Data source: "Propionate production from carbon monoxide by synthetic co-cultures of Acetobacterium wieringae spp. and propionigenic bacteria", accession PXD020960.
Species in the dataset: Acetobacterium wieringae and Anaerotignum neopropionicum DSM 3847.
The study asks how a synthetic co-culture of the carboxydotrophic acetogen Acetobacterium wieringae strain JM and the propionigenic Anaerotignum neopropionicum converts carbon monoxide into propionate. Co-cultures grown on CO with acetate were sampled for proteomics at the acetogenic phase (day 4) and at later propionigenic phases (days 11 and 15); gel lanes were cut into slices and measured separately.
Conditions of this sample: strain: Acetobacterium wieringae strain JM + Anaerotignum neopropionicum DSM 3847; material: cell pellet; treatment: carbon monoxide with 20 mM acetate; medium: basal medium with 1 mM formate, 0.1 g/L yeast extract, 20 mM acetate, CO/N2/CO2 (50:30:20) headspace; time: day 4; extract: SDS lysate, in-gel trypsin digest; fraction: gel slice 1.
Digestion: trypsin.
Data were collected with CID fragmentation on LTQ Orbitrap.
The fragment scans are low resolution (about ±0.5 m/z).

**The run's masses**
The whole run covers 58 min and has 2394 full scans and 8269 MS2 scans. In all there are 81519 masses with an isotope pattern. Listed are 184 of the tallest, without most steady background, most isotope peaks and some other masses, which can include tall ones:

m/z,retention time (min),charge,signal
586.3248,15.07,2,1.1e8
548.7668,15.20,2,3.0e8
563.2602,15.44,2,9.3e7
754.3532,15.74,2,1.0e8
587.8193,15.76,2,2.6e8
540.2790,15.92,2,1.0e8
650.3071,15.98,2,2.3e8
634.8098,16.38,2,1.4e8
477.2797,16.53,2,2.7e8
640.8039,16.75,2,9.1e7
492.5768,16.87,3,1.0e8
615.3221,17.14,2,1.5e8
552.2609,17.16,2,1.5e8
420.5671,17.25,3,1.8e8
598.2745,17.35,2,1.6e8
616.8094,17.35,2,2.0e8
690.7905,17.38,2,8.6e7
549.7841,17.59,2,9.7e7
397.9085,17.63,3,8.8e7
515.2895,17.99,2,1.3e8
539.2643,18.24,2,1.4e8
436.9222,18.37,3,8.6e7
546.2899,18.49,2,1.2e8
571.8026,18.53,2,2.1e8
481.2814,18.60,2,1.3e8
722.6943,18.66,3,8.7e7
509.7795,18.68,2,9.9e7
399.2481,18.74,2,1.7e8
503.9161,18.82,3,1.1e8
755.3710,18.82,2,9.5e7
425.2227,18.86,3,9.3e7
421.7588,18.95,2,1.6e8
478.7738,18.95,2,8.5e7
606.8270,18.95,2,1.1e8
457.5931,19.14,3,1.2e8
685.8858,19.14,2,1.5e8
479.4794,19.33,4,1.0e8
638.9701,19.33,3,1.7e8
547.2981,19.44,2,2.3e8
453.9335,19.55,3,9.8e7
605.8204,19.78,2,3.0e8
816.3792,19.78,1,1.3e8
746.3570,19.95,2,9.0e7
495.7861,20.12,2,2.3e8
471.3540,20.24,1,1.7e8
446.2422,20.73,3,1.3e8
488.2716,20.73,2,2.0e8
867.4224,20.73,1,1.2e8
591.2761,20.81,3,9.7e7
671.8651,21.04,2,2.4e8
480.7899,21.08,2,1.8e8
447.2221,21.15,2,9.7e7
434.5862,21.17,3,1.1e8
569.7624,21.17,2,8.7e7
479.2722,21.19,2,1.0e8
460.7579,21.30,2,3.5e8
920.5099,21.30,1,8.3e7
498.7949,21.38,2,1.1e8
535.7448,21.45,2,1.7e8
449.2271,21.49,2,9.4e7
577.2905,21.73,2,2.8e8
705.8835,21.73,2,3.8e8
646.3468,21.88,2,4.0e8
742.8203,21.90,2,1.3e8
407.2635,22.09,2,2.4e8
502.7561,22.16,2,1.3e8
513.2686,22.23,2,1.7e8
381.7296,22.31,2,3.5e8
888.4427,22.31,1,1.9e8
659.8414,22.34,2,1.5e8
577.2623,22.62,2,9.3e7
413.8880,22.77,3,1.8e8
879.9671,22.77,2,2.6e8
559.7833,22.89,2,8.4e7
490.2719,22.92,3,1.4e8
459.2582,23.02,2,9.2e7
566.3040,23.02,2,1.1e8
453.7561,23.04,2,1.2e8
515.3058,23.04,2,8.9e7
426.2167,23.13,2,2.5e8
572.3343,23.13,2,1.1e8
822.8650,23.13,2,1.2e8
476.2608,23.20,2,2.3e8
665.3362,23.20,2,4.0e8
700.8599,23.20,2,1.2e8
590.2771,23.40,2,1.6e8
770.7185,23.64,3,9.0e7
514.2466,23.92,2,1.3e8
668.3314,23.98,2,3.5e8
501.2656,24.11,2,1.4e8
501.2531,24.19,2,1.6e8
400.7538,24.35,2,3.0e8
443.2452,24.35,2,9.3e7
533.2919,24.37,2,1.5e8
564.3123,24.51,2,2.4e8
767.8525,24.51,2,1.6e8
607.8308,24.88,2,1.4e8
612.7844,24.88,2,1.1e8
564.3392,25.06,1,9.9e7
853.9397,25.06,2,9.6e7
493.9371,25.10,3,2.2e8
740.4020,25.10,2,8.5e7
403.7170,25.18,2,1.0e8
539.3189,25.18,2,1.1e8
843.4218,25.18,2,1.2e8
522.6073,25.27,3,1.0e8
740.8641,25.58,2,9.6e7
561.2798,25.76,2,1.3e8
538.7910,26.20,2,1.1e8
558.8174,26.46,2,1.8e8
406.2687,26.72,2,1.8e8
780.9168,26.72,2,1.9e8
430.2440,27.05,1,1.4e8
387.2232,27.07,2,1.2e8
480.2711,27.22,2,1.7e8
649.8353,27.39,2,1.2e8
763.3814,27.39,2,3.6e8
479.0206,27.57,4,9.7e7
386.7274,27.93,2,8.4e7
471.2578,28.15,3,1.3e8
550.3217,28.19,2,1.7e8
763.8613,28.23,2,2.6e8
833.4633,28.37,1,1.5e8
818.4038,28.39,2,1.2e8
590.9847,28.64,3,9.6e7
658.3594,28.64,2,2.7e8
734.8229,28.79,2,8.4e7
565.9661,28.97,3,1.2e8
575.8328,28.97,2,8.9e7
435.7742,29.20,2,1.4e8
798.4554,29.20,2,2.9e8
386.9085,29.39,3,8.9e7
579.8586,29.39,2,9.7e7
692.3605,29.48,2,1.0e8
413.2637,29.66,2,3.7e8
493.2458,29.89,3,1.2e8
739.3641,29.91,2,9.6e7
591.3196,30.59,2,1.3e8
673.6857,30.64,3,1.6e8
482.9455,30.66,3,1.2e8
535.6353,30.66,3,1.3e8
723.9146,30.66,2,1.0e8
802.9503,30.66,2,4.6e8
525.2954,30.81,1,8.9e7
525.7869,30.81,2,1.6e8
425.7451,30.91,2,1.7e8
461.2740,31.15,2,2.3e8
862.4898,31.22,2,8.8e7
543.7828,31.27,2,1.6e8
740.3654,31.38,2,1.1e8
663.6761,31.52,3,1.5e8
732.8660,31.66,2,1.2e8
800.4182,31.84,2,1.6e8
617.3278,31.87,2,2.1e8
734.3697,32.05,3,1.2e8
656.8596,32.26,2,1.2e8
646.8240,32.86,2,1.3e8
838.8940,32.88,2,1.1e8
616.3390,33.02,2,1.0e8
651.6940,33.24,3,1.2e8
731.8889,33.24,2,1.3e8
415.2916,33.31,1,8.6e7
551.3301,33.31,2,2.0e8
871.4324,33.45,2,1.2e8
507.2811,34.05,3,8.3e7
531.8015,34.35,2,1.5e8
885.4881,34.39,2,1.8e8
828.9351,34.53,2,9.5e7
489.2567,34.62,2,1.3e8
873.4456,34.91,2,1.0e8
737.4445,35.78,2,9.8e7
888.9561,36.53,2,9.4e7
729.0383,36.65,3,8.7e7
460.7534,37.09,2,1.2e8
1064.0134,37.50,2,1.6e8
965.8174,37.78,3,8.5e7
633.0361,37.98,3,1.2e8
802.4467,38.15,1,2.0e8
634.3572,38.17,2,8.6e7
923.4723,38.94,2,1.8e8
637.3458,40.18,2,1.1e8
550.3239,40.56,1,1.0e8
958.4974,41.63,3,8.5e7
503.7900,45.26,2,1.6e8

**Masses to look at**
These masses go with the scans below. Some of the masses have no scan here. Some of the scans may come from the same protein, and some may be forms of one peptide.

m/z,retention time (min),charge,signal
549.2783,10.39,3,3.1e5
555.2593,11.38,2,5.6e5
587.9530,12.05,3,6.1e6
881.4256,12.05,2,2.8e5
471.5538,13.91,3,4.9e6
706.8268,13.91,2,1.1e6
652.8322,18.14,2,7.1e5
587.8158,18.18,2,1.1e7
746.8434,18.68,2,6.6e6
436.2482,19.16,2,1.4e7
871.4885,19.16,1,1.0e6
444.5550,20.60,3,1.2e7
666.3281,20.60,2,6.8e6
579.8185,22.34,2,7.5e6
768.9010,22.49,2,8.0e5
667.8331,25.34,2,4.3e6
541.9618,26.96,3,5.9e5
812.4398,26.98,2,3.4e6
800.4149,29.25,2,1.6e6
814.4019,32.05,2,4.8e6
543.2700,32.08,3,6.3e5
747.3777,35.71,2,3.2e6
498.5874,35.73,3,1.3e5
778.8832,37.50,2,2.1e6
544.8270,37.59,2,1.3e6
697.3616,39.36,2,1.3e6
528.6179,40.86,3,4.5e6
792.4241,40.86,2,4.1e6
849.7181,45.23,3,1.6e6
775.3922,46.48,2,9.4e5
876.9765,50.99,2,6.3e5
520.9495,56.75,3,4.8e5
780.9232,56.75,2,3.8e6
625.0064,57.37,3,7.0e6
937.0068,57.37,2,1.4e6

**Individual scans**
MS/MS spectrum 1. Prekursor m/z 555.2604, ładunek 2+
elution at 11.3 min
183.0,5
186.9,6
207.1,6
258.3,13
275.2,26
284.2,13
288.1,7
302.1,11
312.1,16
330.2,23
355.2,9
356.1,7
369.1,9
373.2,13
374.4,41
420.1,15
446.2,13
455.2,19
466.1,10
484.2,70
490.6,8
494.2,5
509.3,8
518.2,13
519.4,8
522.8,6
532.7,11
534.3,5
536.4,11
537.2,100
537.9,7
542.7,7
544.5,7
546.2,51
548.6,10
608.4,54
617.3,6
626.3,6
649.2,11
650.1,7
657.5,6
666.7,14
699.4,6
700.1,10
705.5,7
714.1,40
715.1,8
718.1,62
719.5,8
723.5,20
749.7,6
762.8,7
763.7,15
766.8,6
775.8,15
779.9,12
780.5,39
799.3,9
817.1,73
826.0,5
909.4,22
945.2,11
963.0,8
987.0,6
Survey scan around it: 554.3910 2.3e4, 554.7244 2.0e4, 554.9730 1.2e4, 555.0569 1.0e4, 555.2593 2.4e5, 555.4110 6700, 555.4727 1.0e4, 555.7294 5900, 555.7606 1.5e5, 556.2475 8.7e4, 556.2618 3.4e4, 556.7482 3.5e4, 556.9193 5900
Explained peaks: 275.2 (y2); 374.4 (y3); 537.2 (y4); 608.4 (y5); 723.5 (y6); 780.5 (y7); 909.4 (y8); 455.2 (y8++); 330.2 (b3); 258.3 (y2-NH3); 519.4 (y4-H2O); 705.5 (y6-H2O); 183.0 (b2-H2O); 312.1 (b3-H2O); 369.1 (b4-H2O); 484.2 (b5-H2O); 302.1 (a3); 546.2 (parent-H2O++)
Likeliest peptide: EAEGDAYVQK
Probability: 0.99
Next best: -

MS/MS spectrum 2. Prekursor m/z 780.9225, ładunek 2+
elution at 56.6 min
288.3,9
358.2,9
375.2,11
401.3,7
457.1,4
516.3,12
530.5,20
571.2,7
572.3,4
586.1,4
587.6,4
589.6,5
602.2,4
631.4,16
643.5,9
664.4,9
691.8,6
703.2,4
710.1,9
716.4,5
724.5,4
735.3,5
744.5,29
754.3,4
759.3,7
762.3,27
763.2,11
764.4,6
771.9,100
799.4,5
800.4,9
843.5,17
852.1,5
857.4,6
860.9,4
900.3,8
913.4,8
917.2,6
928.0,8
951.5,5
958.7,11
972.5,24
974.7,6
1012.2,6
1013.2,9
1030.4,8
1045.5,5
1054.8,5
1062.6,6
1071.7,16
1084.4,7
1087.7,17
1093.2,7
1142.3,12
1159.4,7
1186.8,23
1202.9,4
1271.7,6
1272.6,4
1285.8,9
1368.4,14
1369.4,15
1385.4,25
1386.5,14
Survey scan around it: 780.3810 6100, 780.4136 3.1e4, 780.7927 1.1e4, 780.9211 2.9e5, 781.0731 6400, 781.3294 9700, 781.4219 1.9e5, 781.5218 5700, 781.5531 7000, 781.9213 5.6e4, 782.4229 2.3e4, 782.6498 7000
Explained peaks: 288.3 (y2); 401.3 (y3); 516.3 (y4); 631.4 (y5); 744.5 (y6); 843.5 (y7); 972.5 (y8); 1087.7 (y9); 1186.8 (y10); 1285.8 (y11); 643.5 (y11++); 375.2 (b3); 1045.5 (b9); 358.2 (b3-NH3); 571.2 (b5-H2O); 799.4 (b7-H2O); 800.4 (b7-NH3); 913.4 (b8-NH3); 771.9 (parent-H2O++)
Likeliest peptide: QFVVDEVLDDLIR
Probability: 0.99
Next best: -

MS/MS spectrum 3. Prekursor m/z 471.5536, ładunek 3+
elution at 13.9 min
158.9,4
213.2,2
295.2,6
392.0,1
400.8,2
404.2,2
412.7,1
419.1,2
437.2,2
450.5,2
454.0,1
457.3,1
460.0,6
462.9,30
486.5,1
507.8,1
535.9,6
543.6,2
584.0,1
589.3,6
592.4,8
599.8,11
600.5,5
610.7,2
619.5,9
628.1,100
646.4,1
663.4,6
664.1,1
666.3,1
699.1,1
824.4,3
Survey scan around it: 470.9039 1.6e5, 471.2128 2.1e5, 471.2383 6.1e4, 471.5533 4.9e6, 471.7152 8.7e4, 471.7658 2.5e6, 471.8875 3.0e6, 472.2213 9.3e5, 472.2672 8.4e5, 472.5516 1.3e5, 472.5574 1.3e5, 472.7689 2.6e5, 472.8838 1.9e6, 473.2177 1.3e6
Explained peaks: 589.3 (y5); 295.2 (y5++); 535.9 (y9++); 592.4 (y10++); 628.1 (y11++); 419.1 (y11+++); 663.4 (y12++); 158.9 (b2); 824.4 (b8)
Likeliest peptide: SAAIHDDNPDMVK
Probability: 0.99
Next best: -

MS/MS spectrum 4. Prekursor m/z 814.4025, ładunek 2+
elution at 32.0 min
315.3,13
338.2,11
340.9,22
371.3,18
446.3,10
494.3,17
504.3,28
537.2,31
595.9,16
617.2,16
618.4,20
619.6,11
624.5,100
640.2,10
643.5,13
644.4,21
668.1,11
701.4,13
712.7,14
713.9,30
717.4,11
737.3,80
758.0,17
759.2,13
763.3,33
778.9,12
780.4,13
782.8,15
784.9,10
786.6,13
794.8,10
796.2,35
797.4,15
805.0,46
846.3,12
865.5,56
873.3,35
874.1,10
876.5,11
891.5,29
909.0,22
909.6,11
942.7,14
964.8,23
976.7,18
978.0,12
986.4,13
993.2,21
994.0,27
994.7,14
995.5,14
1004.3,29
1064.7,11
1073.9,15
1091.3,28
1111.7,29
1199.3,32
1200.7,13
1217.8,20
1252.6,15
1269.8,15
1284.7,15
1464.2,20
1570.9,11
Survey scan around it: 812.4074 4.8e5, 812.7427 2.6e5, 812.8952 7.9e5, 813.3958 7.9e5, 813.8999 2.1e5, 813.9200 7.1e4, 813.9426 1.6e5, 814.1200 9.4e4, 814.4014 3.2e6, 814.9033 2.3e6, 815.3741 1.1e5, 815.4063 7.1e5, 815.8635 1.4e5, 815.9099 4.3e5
Explained peaks: 537.2 (y4); 624.5 (y5); 737.3 (y6); 865.5 (y8); 1269.8 (y11); 763.3 (b6); 891.5 (b8); 1004.3 (b9); 1252.6 (y11-NH3); 504.3 (b4-H2O); 617.2 (b5-H2O); 618.4 (b5-NH3); 873.3 (b8-H2O); 986.4 (b9-H2O); 494.3 (a4); 805.0 (parent-H2O++); 619.6 (b5-NH3 13C)
Likeliest peptide: ETQYLQGAISDFQK
Probability: 0.90
Next best: -

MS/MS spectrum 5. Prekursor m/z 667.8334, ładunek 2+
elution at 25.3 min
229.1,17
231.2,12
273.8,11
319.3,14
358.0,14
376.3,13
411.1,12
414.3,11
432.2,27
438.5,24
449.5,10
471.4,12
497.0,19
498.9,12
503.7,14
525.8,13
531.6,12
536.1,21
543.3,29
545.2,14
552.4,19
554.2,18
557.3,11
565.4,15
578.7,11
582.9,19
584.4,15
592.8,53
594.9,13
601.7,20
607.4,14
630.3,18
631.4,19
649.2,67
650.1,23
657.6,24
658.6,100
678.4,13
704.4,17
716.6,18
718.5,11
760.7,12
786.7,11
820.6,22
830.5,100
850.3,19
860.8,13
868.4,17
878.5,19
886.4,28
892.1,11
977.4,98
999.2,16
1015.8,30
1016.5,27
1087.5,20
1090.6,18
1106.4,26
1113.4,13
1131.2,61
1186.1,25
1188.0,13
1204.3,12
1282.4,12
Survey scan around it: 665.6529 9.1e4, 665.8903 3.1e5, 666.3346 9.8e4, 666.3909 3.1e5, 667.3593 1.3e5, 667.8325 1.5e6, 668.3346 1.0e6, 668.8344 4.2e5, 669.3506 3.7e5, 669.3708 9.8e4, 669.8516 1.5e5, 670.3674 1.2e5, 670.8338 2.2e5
Explained peaks: 319.3 (y3); 432.2 (y4); 830.5 (y9); 977.4 (y10); 1106.4 (y11); 229.1 (b2); 358.0 (b3); 1016.5 (b10); 1131.2 (b11); 886.4 (b9-NH3); 1113.4 (b11-H2O); 658.6 (parent-H2O++)
Likeliest peptide: LDEFGGNAVIDGK
Probability: 0.99
Next best: -

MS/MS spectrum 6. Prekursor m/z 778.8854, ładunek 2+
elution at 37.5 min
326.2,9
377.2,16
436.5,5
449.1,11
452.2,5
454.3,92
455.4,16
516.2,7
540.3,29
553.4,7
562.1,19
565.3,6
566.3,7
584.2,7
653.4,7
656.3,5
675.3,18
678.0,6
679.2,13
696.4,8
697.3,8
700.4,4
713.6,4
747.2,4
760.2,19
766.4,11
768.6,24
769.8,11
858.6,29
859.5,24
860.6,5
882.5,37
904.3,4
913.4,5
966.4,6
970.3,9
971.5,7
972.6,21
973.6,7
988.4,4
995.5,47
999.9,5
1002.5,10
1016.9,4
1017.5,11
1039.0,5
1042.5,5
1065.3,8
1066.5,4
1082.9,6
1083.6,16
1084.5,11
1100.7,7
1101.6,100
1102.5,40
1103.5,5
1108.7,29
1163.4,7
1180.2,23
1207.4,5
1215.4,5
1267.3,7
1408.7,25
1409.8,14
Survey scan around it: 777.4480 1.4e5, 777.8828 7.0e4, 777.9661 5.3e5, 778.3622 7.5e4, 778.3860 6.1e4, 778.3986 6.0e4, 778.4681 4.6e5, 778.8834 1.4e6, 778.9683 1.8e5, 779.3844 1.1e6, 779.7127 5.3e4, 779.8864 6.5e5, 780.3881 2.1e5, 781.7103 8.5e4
Explained peaks: 377.2 (y3); 540.3 (y4); 653.4 (y5); 768.6 (y6); 882.5 (y7); 995.5 (y8); 1108.7 (y9); 449.1 (b4); 562.1 (b5); 675.3 (b6); 904.3 (b8); 1017.5 (b9)
Likeliest peptide: ADYVILNDIYSDR
Probability: 0.99
Next best: -

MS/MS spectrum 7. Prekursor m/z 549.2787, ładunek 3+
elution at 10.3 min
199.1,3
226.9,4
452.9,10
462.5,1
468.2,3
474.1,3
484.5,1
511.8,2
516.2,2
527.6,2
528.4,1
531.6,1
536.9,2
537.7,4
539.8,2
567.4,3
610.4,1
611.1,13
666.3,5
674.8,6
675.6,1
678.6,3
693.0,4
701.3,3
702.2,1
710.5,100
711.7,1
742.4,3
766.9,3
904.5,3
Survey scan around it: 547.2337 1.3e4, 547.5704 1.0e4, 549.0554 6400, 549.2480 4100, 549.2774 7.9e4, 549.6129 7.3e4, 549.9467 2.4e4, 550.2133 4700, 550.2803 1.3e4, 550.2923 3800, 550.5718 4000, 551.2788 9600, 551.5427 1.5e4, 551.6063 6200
Explained peaks: 678.6 (y6); 904.5 (y8); 452.9 (y8++); 567.4 (y10++); 611.1 (y11++); 674.8 (y12++); 710.5 (y13++); 474.1 (y13+++); 766.9 (y14++); 742.4 (b7); 701.3 (y13-H2O++); 539.8 (b11-H2O++); 199.1 (a2)
Likeliest peptide: LIAQSNDPEAGKQM(ox)K
Probability: 0.99
Next best: -

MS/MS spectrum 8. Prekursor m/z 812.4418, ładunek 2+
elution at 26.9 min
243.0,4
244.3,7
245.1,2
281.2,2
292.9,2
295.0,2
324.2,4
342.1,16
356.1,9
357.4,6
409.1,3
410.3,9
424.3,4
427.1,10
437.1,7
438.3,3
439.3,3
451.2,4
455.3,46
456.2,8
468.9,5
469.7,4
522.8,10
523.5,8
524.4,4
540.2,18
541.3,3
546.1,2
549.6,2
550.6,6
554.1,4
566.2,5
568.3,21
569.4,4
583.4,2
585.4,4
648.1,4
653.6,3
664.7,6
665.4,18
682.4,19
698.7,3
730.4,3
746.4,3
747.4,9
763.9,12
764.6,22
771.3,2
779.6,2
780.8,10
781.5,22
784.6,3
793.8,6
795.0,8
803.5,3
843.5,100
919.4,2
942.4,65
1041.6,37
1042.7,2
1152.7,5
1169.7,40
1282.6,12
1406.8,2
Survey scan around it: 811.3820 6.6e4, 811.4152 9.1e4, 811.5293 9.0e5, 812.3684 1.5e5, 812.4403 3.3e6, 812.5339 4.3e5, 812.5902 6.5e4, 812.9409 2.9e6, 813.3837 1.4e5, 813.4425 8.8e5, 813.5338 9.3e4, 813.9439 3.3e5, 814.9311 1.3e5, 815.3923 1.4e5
Explained peaks: 1041.6 (y9); 1169.7 (y10); 585.4 (y10++); 1282.6 (y11); 342.1 (b3); 455.3 (b4); 583.4 (b5); 1406.8 (b12); 1152.7 (y10-NH3); 324.2 (b3-H2O); 566.2 (b5-NH3); 784.6 (b7-NH3); 803.5 (parent-H2O++); 1042.7 (y9 13C)
Likeliest peptide: EVLIQAFEYGKKQA
Probability: 0.85
Next best: -

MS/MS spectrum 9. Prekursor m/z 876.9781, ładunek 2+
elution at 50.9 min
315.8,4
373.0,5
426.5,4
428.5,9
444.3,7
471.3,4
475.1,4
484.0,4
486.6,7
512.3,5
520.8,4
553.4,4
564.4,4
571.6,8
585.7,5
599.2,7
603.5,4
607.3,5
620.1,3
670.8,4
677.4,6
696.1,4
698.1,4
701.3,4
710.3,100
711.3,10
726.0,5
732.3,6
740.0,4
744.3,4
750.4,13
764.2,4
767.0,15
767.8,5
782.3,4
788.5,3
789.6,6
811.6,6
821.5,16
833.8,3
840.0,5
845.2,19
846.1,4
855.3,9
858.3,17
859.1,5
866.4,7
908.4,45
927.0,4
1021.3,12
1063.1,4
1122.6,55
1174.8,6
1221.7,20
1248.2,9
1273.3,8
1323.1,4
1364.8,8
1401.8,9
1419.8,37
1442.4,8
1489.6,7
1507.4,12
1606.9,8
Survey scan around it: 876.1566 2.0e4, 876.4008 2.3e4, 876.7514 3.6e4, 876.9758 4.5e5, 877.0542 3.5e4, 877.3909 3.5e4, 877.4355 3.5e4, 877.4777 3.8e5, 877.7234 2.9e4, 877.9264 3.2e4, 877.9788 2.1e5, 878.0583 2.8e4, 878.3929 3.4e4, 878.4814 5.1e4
Explained peaks: 750.4 (y6); 821.5 (y7); 908.4 (y8); 1021.3 (y9); 1122.6 (y10); 1221.7 (y11); 1419.8 (y13); 710.3 (y13++); 767.0 (y14++); 845.2 (b8); 1606.9 (b15); 1401.8 (y13-H2O); 846.1 (b8 13C)
Likeliest peptide: YGIPTVTISAFEDIVK
Probability: 0.99
Next best: -

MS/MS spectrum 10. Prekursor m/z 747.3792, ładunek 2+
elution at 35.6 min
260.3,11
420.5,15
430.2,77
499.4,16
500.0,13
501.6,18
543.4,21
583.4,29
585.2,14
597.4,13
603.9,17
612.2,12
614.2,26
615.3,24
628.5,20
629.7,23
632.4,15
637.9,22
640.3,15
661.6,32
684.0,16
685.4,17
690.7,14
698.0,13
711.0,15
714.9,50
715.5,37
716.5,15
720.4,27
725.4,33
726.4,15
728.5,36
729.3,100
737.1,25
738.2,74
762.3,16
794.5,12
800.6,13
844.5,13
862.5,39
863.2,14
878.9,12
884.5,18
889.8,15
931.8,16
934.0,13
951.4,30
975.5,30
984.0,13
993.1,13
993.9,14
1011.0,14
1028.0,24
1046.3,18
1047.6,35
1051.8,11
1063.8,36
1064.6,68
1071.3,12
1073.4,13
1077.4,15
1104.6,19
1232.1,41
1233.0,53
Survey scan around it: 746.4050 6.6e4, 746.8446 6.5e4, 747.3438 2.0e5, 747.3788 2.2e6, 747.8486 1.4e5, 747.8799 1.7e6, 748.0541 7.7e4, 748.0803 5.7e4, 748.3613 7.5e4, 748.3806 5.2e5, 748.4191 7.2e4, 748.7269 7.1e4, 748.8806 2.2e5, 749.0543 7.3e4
Explained peaks: 430.2 (y4); 543.4 (y5); 715.5 (y7); 862.5 (y8); 975.5 (y9); 1104.6 (y10); 632.4 (b6); 951.4 (b9); 1064.6 (b10); 844.5 (y8-H2O); 614.2 (b6-H2O); 762.3 (b7-NH3); 738.2 (parent-H2O++); 716.5 (y7 13C)
Likeliest peptide: NSSTELFGDLPSVK
Probability: 0.99
Next best: -

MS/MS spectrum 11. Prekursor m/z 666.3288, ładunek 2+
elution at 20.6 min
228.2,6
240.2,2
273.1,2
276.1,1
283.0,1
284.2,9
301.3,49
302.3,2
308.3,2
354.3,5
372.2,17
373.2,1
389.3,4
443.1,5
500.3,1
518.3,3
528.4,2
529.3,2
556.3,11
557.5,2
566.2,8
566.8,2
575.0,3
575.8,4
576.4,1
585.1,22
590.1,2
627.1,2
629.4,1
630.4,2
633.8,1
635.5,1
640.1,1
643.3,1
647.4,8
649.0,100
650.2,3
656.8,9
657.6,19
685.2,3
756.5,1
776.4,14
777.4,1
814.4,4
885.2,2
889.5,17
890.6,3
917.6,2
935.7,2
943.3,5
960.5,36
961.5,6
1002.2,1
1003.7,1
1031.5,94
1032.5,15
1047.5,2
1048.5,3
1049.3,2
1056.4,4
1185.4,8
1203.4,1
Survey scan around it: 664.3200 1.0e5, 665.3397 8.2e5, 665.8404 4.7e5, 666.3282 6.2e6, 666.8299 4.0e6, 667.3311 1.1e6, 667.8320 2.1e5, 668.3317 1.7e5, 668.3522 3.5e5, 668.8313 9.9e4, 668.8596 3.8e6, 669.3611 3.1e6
Explained peaks: 389.3 (y3); 518.3 (y4); 647.4 (y5); 776.4 (y6); 889.5 (y7); 960.5 (y8); 1031.5 (y9); 585.1 (y10++); 301.3 (b2); 372.2 (b3); 443.1 (b4); 556.3 (b5); 685.2 (b6); 814.4 (b7); 943.3 (b8); 1056.4 (b9); 1185.4 (b10); 354.3 (b3-H2O); 273.1 (a2); 657.6 (parent-H2O++); 373.2 (b3 13C); 557.5 (b5 13C); 777.4 (y6 13C); 890.6 (y7 13C); 961.5 (y8 13C); 1032.5 (y9 13C)
Likeliest peptide: YHAALEEELEK
Probability: 0.99
Next best: -

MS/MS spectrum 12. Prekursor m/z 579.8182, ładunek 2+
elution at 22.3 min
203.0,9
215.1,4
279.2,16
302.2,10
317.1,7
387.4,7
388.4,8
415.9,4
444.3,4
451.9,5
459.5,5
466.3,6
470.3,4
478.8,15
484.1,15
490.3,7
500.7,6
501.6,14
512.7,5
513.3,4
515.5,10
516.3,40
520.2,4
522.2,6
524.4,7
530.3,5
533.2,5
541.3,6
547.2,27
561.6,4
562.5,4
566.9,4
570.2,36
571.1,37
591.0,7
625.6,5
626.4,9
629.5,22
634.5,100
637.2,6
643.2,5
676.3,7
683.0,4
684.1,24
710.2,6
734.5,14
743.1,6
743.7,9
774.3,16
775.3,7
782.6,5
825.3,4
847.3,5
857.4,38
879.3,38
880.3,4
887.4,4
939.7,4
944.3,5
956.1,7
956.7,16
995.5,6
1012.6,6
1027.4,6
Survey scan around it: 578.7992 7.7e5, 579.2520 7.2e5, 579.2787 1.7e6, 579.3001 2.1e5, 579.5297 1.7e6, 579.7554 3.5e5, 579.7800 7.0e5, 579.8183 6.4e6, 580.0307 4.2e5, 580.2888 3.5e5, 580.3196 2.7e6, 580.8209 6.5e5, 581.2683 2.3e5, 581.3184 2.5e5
Explained peaks: 317.1 (y3); 459.5 (y5); 516.3 (y6); 629.5 (y7); 743.7 (y8); 857.4 (y9); 956.7 (y10); 478.8 (y10++); 203.0 (b2); 302.2 (b3); 530.3 (b5); 1012.6 (b11); 939.7 (y10-NH3); 513.3 (b5-NH3); 626.4 (b6-NH3); 825.3 (b9-NH3); 995.5 (b11-NH3); 571.1 (parent-H2O++)
Likeliest peptide: MAVNNLGAAGIK
Probability: 0.99
Next best: -

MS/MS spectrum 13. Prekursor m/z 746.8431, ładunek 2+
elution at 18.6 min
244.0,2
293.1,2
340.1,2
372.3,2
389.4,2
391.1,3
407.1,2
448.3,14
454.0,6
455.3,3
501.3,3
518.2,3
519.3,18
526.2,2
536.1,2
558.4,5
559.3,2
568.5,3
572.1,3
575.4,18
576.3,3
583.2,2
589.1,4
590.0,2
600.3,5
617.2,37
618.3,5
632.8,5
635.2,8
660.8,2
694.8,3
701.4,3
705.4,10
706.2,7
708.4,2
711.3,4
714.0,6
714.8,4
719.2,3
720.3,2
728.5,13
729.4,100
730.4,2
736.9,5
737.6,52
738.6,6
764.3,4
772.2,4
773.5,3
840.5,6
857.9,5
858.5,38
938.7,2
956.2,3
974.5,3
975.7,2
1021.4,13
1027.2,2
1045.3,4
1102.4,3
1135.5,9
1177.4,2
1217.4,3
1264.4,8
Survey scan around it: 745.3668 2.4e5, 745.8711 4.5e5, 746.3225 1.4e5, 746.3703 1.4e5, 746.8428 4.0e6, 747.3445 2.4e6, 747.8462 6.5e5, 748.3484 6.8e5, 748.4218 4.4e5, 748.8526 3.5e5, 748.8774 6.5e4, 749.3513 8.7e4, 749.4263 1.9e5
Explained peaks: 391.1 (y3); 448.3 (y4); 519.3 (y5); 729.4 (y7); 858.5 (y8); 1021.4 (y9); 1135.5 (y10); 568.5 (y10++); 1264.4 (y11); 632.8 (y11++); 635.2 (b5); 764.3 (b6); 974.5 (b8); 1045.3 (b9); 1102.4 (b10); 1217.4 (b11); 501.3 (y5-H2O); 711.3 (y7-H2O); 840.5 (y8-H2O); 340.1 (b3-H2O); 455.3 (b4-NH3); 617.2 (b5-H2O); 737.6 (parent-H2O++); 730.4 (y7 13C); 975.7 (b8 13C)
Likeliest peptide: EVENYEPIAGDEK
Probability: 0.99
Next best: -

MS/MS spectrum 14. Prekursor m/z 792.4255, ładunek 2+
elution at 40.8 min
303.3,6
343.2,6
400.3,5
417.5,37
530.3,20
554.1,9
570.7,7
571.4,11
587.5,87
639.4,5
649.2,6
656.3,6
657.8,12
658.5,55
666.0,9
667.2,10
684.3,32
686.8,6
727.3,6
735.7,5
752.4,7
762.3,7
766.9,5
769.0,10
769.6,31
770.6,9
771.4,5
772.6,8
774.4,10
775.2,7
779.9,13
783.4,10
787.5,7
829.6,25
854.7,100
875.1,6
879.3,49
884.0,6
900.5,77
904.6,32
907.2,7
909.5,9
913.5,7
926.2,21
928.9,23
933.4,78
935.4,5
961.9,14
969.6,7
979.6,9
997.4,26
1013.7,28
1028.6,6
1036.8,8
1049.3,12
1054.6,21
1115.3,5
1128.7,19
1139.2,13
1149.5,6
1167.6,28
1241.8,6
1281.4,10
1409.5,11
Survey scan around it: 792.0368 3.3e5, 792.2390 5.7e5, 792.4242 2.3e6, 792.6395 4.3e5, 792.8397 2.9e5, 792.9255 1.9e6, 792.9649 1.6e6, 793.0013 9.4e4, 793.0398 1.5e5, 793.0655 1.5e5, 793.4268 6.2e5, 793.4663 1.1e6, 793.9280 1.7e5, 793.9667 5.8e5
Explained peaks: 303.3 (y2); 417.5 (y3); 530.3 (y4); 587.5 (y5); 658.5 (y6); 787.5 (y7); 900.5 (y8); 1013.7 (y9); 1128.7 (y10); 1241.8 (y11); 343.2 (b3); 571.4 (b5); 684.3 (b6); 997.4 (b9); 1054.6 (b10); 1167.6 (b11); 1409.5 (b13); 400.3 (y3-NH3); 554.1 (b5-NH3); 667.2 (b6-NH3); 909.5 (b8-NH3); 979.6 (b9-H2O); 1149.5 (b11-H2O); 656.3 (a6); 969.6 (a9); 783.4 (parent-H2O++)
Likeliest peptide: INDLDIIEAGLNQR
Probability: 0.99
Next best: -

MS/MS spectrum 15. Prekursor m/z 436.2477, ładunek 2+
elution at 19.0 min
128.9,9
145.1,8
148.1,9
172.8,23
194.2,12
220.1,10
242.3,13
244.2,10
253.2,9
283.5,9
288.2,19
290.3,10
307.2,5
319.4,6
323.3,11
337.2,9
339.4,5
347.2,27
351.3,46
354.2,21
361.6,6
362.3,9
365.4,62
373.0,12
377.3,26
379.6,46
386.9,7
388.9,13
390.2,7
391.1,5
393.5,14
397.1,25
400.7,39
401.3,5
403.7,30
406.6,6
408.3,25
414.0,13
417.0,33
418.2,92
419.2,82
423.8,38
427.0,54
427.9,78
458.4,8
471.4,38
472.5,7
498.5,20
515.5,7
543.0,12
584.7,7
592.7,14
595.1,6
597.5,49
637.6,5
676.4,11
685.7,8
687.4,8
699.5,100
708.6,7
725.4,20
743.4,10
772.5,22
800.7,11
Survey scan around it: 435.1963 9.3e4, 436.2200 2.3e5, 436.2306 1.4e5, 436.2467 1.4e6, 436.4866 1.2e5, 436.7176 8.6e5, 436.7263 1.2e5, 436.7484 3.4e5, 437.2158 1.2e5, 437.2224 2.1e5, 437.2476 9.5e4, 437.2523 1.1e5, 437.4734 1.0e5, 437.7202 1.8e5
Explained peaks: 244.2 (y2); 471.4 (y4); 699.5 (y6); 400.7 (y7++); 288.2 (b3); 401.3 (b4); 725.4 (b7); 339.4 (y3-H2O); 145.1 (a2); 427.0 (parent-H2O++); 472.5 (y4 13C)
Likeliest peptide: ATDLNLPK
Probability: 0.99
Next best: -

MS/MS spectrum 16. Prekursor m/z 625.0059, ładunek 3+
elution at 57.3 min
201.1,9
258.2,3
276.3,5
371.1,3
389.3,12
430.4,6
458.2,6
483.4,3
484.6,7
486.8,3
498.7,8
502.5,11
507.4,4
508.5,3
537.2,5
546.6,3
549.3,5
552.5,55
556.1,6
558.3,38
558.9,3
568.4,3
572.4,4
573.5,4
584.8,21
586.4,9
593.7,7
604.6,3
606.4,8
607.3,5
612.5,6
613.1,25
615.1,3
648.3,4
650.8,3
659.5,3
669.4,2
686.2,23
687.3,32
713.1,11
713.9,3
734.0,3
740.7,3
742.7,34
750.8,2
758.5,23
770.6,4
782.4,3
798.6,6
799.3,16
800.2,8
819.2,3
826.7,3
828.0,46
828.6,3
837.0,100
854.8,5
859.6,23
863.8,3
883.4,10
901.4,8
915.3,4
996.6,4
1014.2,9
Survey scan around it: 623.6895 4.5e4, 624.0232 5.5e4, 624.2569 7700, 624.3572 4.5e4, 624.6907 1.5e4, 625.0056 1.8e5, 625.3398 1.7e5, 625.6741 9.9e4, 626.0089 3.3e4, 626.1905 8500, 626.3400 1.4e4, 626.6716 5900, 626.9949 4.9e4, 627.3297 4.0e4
Explained peaks: 276.3 (y2); 389.3 (y3); 502.5 (y4); 573.5 (y5); 758.5 (y7); 859.6 (y8); 430.4 (y8++); 486.8 (y9++); 837.0 (y15++); 201.1 (b2); 901.4 (b8); 558.3 (b10++); 686.2 (b13++); 742.7 (b14++); 799.3 (b15++); 828.0 (y15-H2O++); 782.4 (b7-H2O); 883.4 (b8-H2O); 584.8 (b11-H2O++ or y11-H2O++); 687.3 (y6 or b6)
Likeliest peptide: VTPEEMLTLTANALLEK
Probability: 0.99
Next best: -

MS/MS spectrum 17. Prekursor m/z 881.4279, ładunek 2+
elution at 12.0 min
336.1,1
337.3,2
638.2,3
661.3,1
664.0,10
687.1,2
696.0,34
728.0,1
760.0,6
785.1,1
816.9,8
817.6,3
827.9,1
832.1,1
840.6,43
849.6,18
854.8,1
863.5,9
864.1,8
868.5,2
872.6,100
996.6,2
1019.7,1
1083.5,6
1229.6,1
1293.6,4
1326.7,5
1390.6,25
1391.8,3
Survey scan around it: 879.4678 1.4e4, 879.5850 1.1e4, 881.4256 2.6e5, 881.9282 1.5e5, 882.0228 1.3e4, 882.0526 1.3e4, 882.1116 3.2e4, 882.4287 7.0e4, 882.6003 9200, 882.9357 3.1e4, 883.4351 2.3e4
Explained peaks: 638.2 (y6); 1083.5 (y10); 1293.6 (y12); 1390.6 (y13); 696.0 (y13++); 760.0 (y14++); 816.9 (y15++); 872.6 (parent-H2O++); 1391.8 (y13 13C)
Likeliest peptide: ENKPPLSQTEAM(ox)SGTR
Probability: 0.99
Next best: -

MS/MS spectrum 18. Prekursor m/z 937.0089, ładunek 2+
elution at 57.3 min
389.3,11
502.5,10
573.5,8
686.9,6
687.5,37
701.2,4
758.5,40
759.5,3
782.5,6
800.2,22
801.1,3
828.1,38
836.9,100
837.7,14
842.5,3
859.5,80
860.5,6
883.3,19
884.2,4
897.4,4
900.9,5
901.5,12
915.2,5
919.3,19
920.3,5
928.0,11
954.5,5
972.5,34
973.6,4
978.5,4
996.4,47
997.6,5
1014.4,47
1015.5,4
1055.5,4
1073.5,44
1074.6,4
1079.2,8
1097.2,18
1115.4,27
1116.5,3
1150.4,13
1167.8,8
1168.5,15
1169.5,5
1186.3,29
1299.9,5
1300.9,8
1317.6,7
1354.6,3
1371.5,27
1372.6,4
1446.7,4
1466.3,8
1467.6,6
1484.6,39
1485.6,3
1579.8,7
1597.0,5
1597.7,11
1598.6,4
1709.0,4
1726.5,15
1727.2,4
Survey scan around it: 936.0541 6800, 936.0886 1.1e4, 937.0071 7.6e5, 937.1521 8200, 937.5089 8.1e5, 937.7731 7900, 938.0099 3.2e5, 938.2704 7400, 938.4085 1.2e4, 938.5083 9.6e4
Same neutral mass as scan 16, at another charge and at about the same time. The peaks in common include that scan's b8, y3, y4, y5, y7, y8 and y15++.
Explained peaks: 389.3 (y3); 502.5 (y4); 573.5 (y5); 687.5 (y6); 758.5 (y7); 859.5 (y8); 972.5 (y9); 1073.5 (y10); 1317.6 (y12); 1446.7 (y13); 836.9 (y15++); 800.2 (b7); 901.5 (b8); 1014.4 (b9); 1115.4 (b10); 1371.5 (b13); 1484.6 (b14); 1597.7 (b15); 954.5 (y9-H2O); 1055.5 (y10-H2O); 883.3 (b8-H2O); 996.4 (b9-H2O); 1354.6 (b13-NH3); 1467.6 (b14-NH3); 1579.8 (b15-H2O); 1168.5 (b11-H2O or y11-H2O); 1186.3 (b11 or y11); 928.0 (parent-H2O++); 759.5 (y7 13C); 801.1 (b7 13C); 860.5 (y8 13C); 884.2 (b8-H2O 13C); 973.6 (y9 13C); 997.6 (b9-H2O 13C); 1015.5 (b9 13C); 1074.6 (y10 13C); 1116.5 (b10 13C); 1372.6 (b13 13C); 1485.6 (b14 13C); 1598.6 (b15 13C)
Likeliest peptide: VTPEEMLTLTANALLEK
Probability: 0.99
Next best: -

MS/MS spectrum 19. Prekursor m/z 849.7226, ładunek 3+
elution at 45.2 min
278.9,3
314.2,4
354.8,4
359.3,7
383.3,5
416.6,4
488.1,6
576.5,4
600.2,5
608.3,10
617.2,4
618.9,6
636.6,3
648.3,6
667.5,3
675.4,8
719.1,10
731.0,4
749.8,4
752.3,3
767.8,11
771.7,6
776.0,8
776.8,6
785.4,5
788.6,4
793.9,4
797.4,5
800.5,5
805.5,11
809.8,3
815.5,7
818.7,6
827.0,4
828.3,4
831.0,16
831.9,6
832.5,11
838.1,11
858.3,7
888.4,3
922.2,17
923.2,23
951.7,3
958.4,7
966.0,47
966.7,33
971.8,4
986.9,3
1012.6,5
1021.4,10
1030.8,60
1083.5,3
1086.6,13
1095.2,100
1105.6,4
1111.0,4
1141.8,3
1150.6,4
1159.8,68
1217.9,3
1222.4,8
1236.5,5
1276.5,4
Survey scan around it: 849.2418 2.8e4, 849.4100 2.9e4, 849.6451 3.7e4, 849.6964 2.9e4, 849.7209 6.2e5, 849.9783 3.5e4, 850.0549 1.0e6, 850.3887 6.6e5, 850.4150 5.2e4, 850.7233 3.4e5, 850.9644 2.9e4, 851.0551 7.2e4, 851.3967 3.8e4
Explained peaks: 788.6 (y6); 1236.5 (y10); 618.9 (y10++); 719.1 (y12++); 922.2 (y15++); 966.0 (y16++); 1030.8 (y17++); 1095.2 (y18++); 1159.8 (y19++); 359.3 (b3); 488.1 (b4); 617.2 (b5); 1021.4 (y17-H2O++); 675.4 (y5 or y11++)
Likeliest peptide: NDEEESEYDSIFTSLLENEKR
Probability: 0.99
Next best: -

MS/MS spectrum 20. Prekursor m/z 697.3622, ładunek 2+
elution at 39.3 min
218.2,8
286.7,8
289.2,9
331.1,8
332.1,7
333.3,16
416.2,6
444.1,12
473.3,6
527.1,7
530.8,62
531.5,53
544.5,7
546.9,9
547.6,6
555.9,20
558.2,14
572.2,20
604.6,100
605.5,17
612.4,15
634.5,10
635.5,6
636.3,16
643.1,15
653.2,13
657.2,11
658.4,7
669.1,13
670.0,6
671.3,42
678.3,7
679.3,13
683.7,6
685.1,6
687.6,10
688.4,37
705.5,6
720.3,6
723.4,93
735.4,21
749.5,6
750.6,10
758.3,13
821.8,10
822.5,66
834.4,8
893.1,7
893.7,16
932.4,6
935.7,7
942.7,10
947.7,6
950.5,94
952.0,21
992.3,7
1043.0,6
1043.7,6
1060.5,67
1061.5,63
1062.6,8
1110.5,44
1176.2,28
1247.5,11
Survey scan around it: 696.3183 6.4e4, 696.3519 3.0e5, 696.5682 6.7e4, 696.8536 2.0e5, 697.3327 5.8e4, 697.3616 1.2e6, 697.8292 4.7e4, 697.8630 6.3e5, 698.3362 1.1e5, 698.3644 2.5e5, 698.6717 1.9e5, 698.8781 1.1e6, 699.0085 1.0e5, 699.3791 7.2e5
Explained peaks: no assignments
Likeliest peptide: no reliable match

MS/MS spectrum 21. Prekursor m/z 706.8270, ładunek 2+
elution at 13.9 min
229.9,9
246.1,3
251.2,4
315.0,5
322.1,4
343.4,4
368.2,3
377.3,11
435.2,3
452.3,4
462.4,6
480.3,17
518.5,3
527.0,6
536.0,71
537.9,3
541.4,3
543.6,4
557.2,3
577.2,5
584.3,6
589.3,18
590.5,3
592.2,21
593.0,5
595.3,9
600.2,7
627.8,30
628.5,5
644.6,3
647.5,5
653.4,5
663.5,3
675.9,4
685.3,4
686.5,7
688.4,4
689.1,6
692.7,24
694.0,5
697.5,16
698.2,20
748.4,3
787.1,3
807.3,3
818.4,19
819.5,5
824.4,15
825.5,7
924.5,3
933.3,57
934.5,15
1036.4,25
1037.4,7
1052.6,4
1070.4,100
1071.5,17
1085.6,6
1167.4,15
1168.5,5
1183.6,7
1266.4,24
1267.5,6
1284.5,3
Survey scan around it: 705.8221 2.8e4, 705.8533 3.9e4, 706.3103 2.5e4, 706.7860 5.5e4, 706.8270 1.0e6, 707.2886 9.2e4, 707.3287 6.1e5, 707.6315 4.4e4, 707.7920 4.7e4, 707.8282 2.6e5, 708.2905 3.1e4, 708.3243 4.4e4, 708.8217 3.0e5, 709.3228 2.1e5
The same neutral mass as scan 3, in a different charge state and at about the same time. Shared peaks include scan 3's b8, y5, y9++, y10++ and y11++.
Explained peaks: 246.1 (y2); 377.3 (y3); 589.3 (y5); 818.4 (y7); 933.3 (y8); 1070.4 (y9); 536.0 (y9++); 1183.6 (y10); 592.2 (y10++); 627.8 (y11++); 229.9 (b3); 480.3 (b5); 595.3 (b6); 824.4 (b8); 1036.4 (b10); 1167.4 (b11); 1266.4 (b12); 685.3 (y6-H2O); 577.2 (b6-H2O); 807.3 (b8-NH3); 452.3 (a5); 819.5 (y7 13C); 825.5 (b8 13C); 934.5 (y8 13C); 1037.4 (b10 13C); 1071.5 (y9 13C); 1168.5 (b11 13C); 1267.5 (b12 13C)
Likeliest peptide: SAAIHDDNPDMVK
Probability: 0.99
Next best: -

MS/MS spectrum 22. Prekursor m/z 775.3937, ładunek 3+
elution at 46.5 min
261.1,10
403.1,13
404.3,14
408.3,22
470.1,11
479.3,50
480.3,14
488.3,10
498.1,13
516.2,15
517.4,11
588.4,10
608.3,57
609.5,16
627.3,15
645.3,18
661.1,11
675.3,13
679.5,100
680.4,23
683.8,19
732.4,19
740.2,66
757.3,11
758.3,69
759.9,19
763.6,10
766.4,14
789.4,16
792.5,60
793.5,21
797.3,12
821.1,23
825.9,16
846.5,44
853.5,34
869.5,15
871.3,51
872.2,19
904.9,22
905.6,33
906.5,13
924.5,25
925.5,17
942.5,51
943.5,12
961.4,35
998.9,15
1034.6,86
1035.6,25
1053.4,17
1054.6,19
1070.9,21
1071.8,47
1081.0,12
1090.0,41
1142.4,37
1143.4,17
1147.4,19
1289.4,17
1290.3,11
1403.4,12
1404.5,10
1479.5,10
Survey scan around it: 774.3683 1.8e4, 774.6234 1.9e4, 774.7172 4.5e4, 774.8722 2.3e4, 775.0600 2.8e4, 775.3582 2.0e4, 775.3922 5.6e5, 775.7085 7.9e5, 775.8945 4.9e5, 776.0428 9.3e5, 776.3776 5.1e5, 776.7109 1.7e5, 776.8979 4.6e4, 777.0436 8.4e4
Explained peaks: no assignments
Likeliest peptide: no confident match

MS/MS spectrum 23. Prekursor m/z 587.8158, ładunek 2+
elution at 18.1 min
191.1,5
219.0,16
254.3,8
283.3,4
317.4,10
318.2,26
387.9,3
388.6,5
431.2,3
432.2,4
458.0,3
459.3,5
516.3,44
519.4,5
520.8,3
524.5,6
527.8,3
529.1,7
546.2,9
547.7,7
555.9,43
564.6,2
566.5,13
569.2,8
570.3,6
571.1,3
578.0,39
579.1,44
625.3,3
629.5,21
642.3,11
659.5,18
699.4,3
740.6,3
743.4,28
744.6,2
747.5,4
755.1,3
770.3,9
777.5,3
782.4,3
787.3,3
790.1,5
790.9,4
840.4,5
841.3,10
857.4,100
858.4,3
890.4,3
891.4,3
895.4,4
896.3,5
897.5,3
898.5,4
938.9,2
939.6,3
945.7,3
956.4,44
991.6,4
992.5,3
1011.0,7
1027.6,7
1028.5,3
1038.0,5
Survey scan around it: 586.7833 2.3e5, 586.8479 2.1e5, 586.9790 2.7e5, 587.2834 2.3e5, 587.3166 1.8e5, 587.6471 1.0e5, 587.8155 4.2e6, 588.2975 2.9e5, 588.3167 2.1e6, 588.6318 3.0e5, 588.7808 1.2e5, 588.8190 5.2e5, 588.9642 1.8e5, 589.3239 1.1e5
Against scan 12, the neutral mass is about 16.00 Da heavier. Recurring here: scan 12's y3, y5, y6, y7, y8, y9 and y10. Moved by the same mass: scan 12's b2 to 219.0, b3 to 318.2, b5 to 546.2.
Explained peaks: 317.4 (y3); 459.3 (y5); 516.3 (y6); 629.5 (y7); 743.4 (y8); 857.4 (y9); 956.4 (y10); 1027.6 (y11); 219.0 (b2); 318.2 (b3); 432.2 (b4); 546.2 (b5); 659.5 (b6); 787.3 (b8); 529.1 (b5-NH3); 642.3 (b6-NH3); 699.4 (b7-NH3); 770.3 (b8-NH3); 841.3 (b9-NH3); 897.5 (b10-H2O); 898.5 (b10-NH3); 191.1 (a2); 579.1 (parent-H2O++); 744.6 (y8 13C)
Likeliest peptide: M(ox)AVNNLGAAGIK
Probability: 0.99
Next best: -

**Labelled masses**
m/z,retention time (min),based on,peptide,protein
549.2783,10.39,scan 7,LIAQSNDPEAGKQM(ox)K,ABC transporter substrate-binding protein (A0A5D0WLT4)
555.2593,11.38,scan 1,EAEGDAYVQK,ABC transporter substrate-binding protein (A0A5D0WLT4)
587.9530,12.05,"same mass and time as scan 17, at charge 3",ENKPPLSQTEAM(ox)SGTR,MFS transporter (A0ABY6HHV9)
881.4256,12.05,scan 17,ENKPPLSQTEAM(ox)SGTR,MFS transporter (A0ABY6HHV9)
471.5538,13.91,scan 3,SAAIHDDNPDMVK,murC
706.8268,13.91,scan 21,SAAIHDDNPDMVK,murC
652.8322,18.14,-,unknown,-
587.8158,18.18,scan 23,M(ox)AVNNLGAAGIK,MFS transporter (A0ABY6HHV9)
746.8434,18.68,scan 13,EVENYEPIAGDEK,MFS transporter (A0ABY6HHV9)
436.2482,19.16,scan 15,ATDLNLPK,murC
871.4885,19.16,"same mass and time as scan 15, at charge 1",ATDLNLPK,murC
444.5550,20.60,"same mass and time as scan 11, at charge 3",YHAALEEELEK,ABC transporter substrate-binding protein (A0A5D0WLT4)
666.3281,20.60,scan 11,YHAALEEELEK,ABC transporter substrate-binding protein (A0A5D0WLT4)
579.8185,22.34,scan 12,MAVNNLGAAGIK,MFS transporter (A0ABY6HHV9)
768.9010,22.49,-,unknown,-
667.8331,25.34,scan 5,LDEFGGNAVIDGK,murC
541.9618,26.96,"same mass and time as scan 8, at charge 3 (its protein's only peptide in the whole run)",EVLIQAFEYGKKQA,DUF6900 domain-containing protein (A0A1F2PCP4) (rests on one peptide)
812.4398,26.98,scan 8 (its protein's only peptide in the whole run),EVLIQAFEYGKKQA,DUF6900 domain-containing protein (A0A1F2PCP4) (rests on one peptide)
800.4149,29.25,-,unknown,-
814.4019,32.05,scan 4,ETQYLQGAISDFQK,MFS transporter (A0ABY6HHV9)
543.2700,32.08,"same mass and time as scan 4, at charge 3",ETQYLQGAISDFQK,MFS transporter (A0ABY6HHV9)
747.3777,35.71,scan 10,NSSTELFGDLPSVK,MFS transporter (A0ABY6HHV9)
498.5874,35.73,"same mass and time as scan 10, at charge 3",NSSTELFGDLPSVK,MFS transporter (A0ABY6HHV9)
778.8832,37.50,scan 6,ADYVILNDIYSDR,murC
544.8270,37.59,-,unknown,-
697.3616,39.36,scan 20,unknown,-
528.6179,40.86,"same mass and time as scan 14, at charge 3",INDLDIIEAGLNQR,MFS transporter (A0ABY6HHV9)
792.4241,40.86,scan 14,INDLDIIEAGLNQR,MFS transporter (A0ABY6HHV9)
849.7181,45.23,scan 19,NDEEESEYDSIFTSLLENEKR,MFS transporter (A0ABY6HHV9)
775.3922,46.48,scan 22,unknown,-
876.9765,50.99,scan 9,YGIPTVTISAFEDIVK,murC
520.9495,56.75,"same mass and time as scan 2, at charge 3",QFVVDEVLDDLIR,MFS transporter (A0ABY6HHV9)
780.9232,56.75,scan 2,QFVVDEVLDDLIR,MFS transporter (A0ABY6HHV9)
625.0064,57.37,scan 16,VTPEEMLTLTANALLEK,ABC transporter substrate-binding protein (A0A5D0WLT4)
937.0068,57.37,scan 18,VTPEEMLTLTANALLEK,ABC transporter substrate-binding protein (A0A5D0WLT4)

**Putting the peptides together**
- Scans 1, 7, 11, 16 and 18: 4 peptides of ABC transporter substrate-binding protein (FXB42_10660, A0A5D0WLT4). These scans cover residues 160-170, 202-211, 292-306 and 338-354 of its 356 residues.
- Scans 2, 4, 10, 12, 13, 14, 17, 19 and 23: 8 peptides of MFS transporter (LNN31_01300, A0ABY6HHV9). These scans cover residues 186-206, 245-260, 319-332, 341-352, 383-409, 428-440 and 449-462 of its 522 residues.
- Scans 3, 5, 6, 9, 15 and 21: 5 peptides of UDP-N-acetylmuramate--L-alanine ligase (murC, A0ABY6HFR0). These scans cover residues 80-100, 152-164, 388-400 and 420-435 of its 472 residues.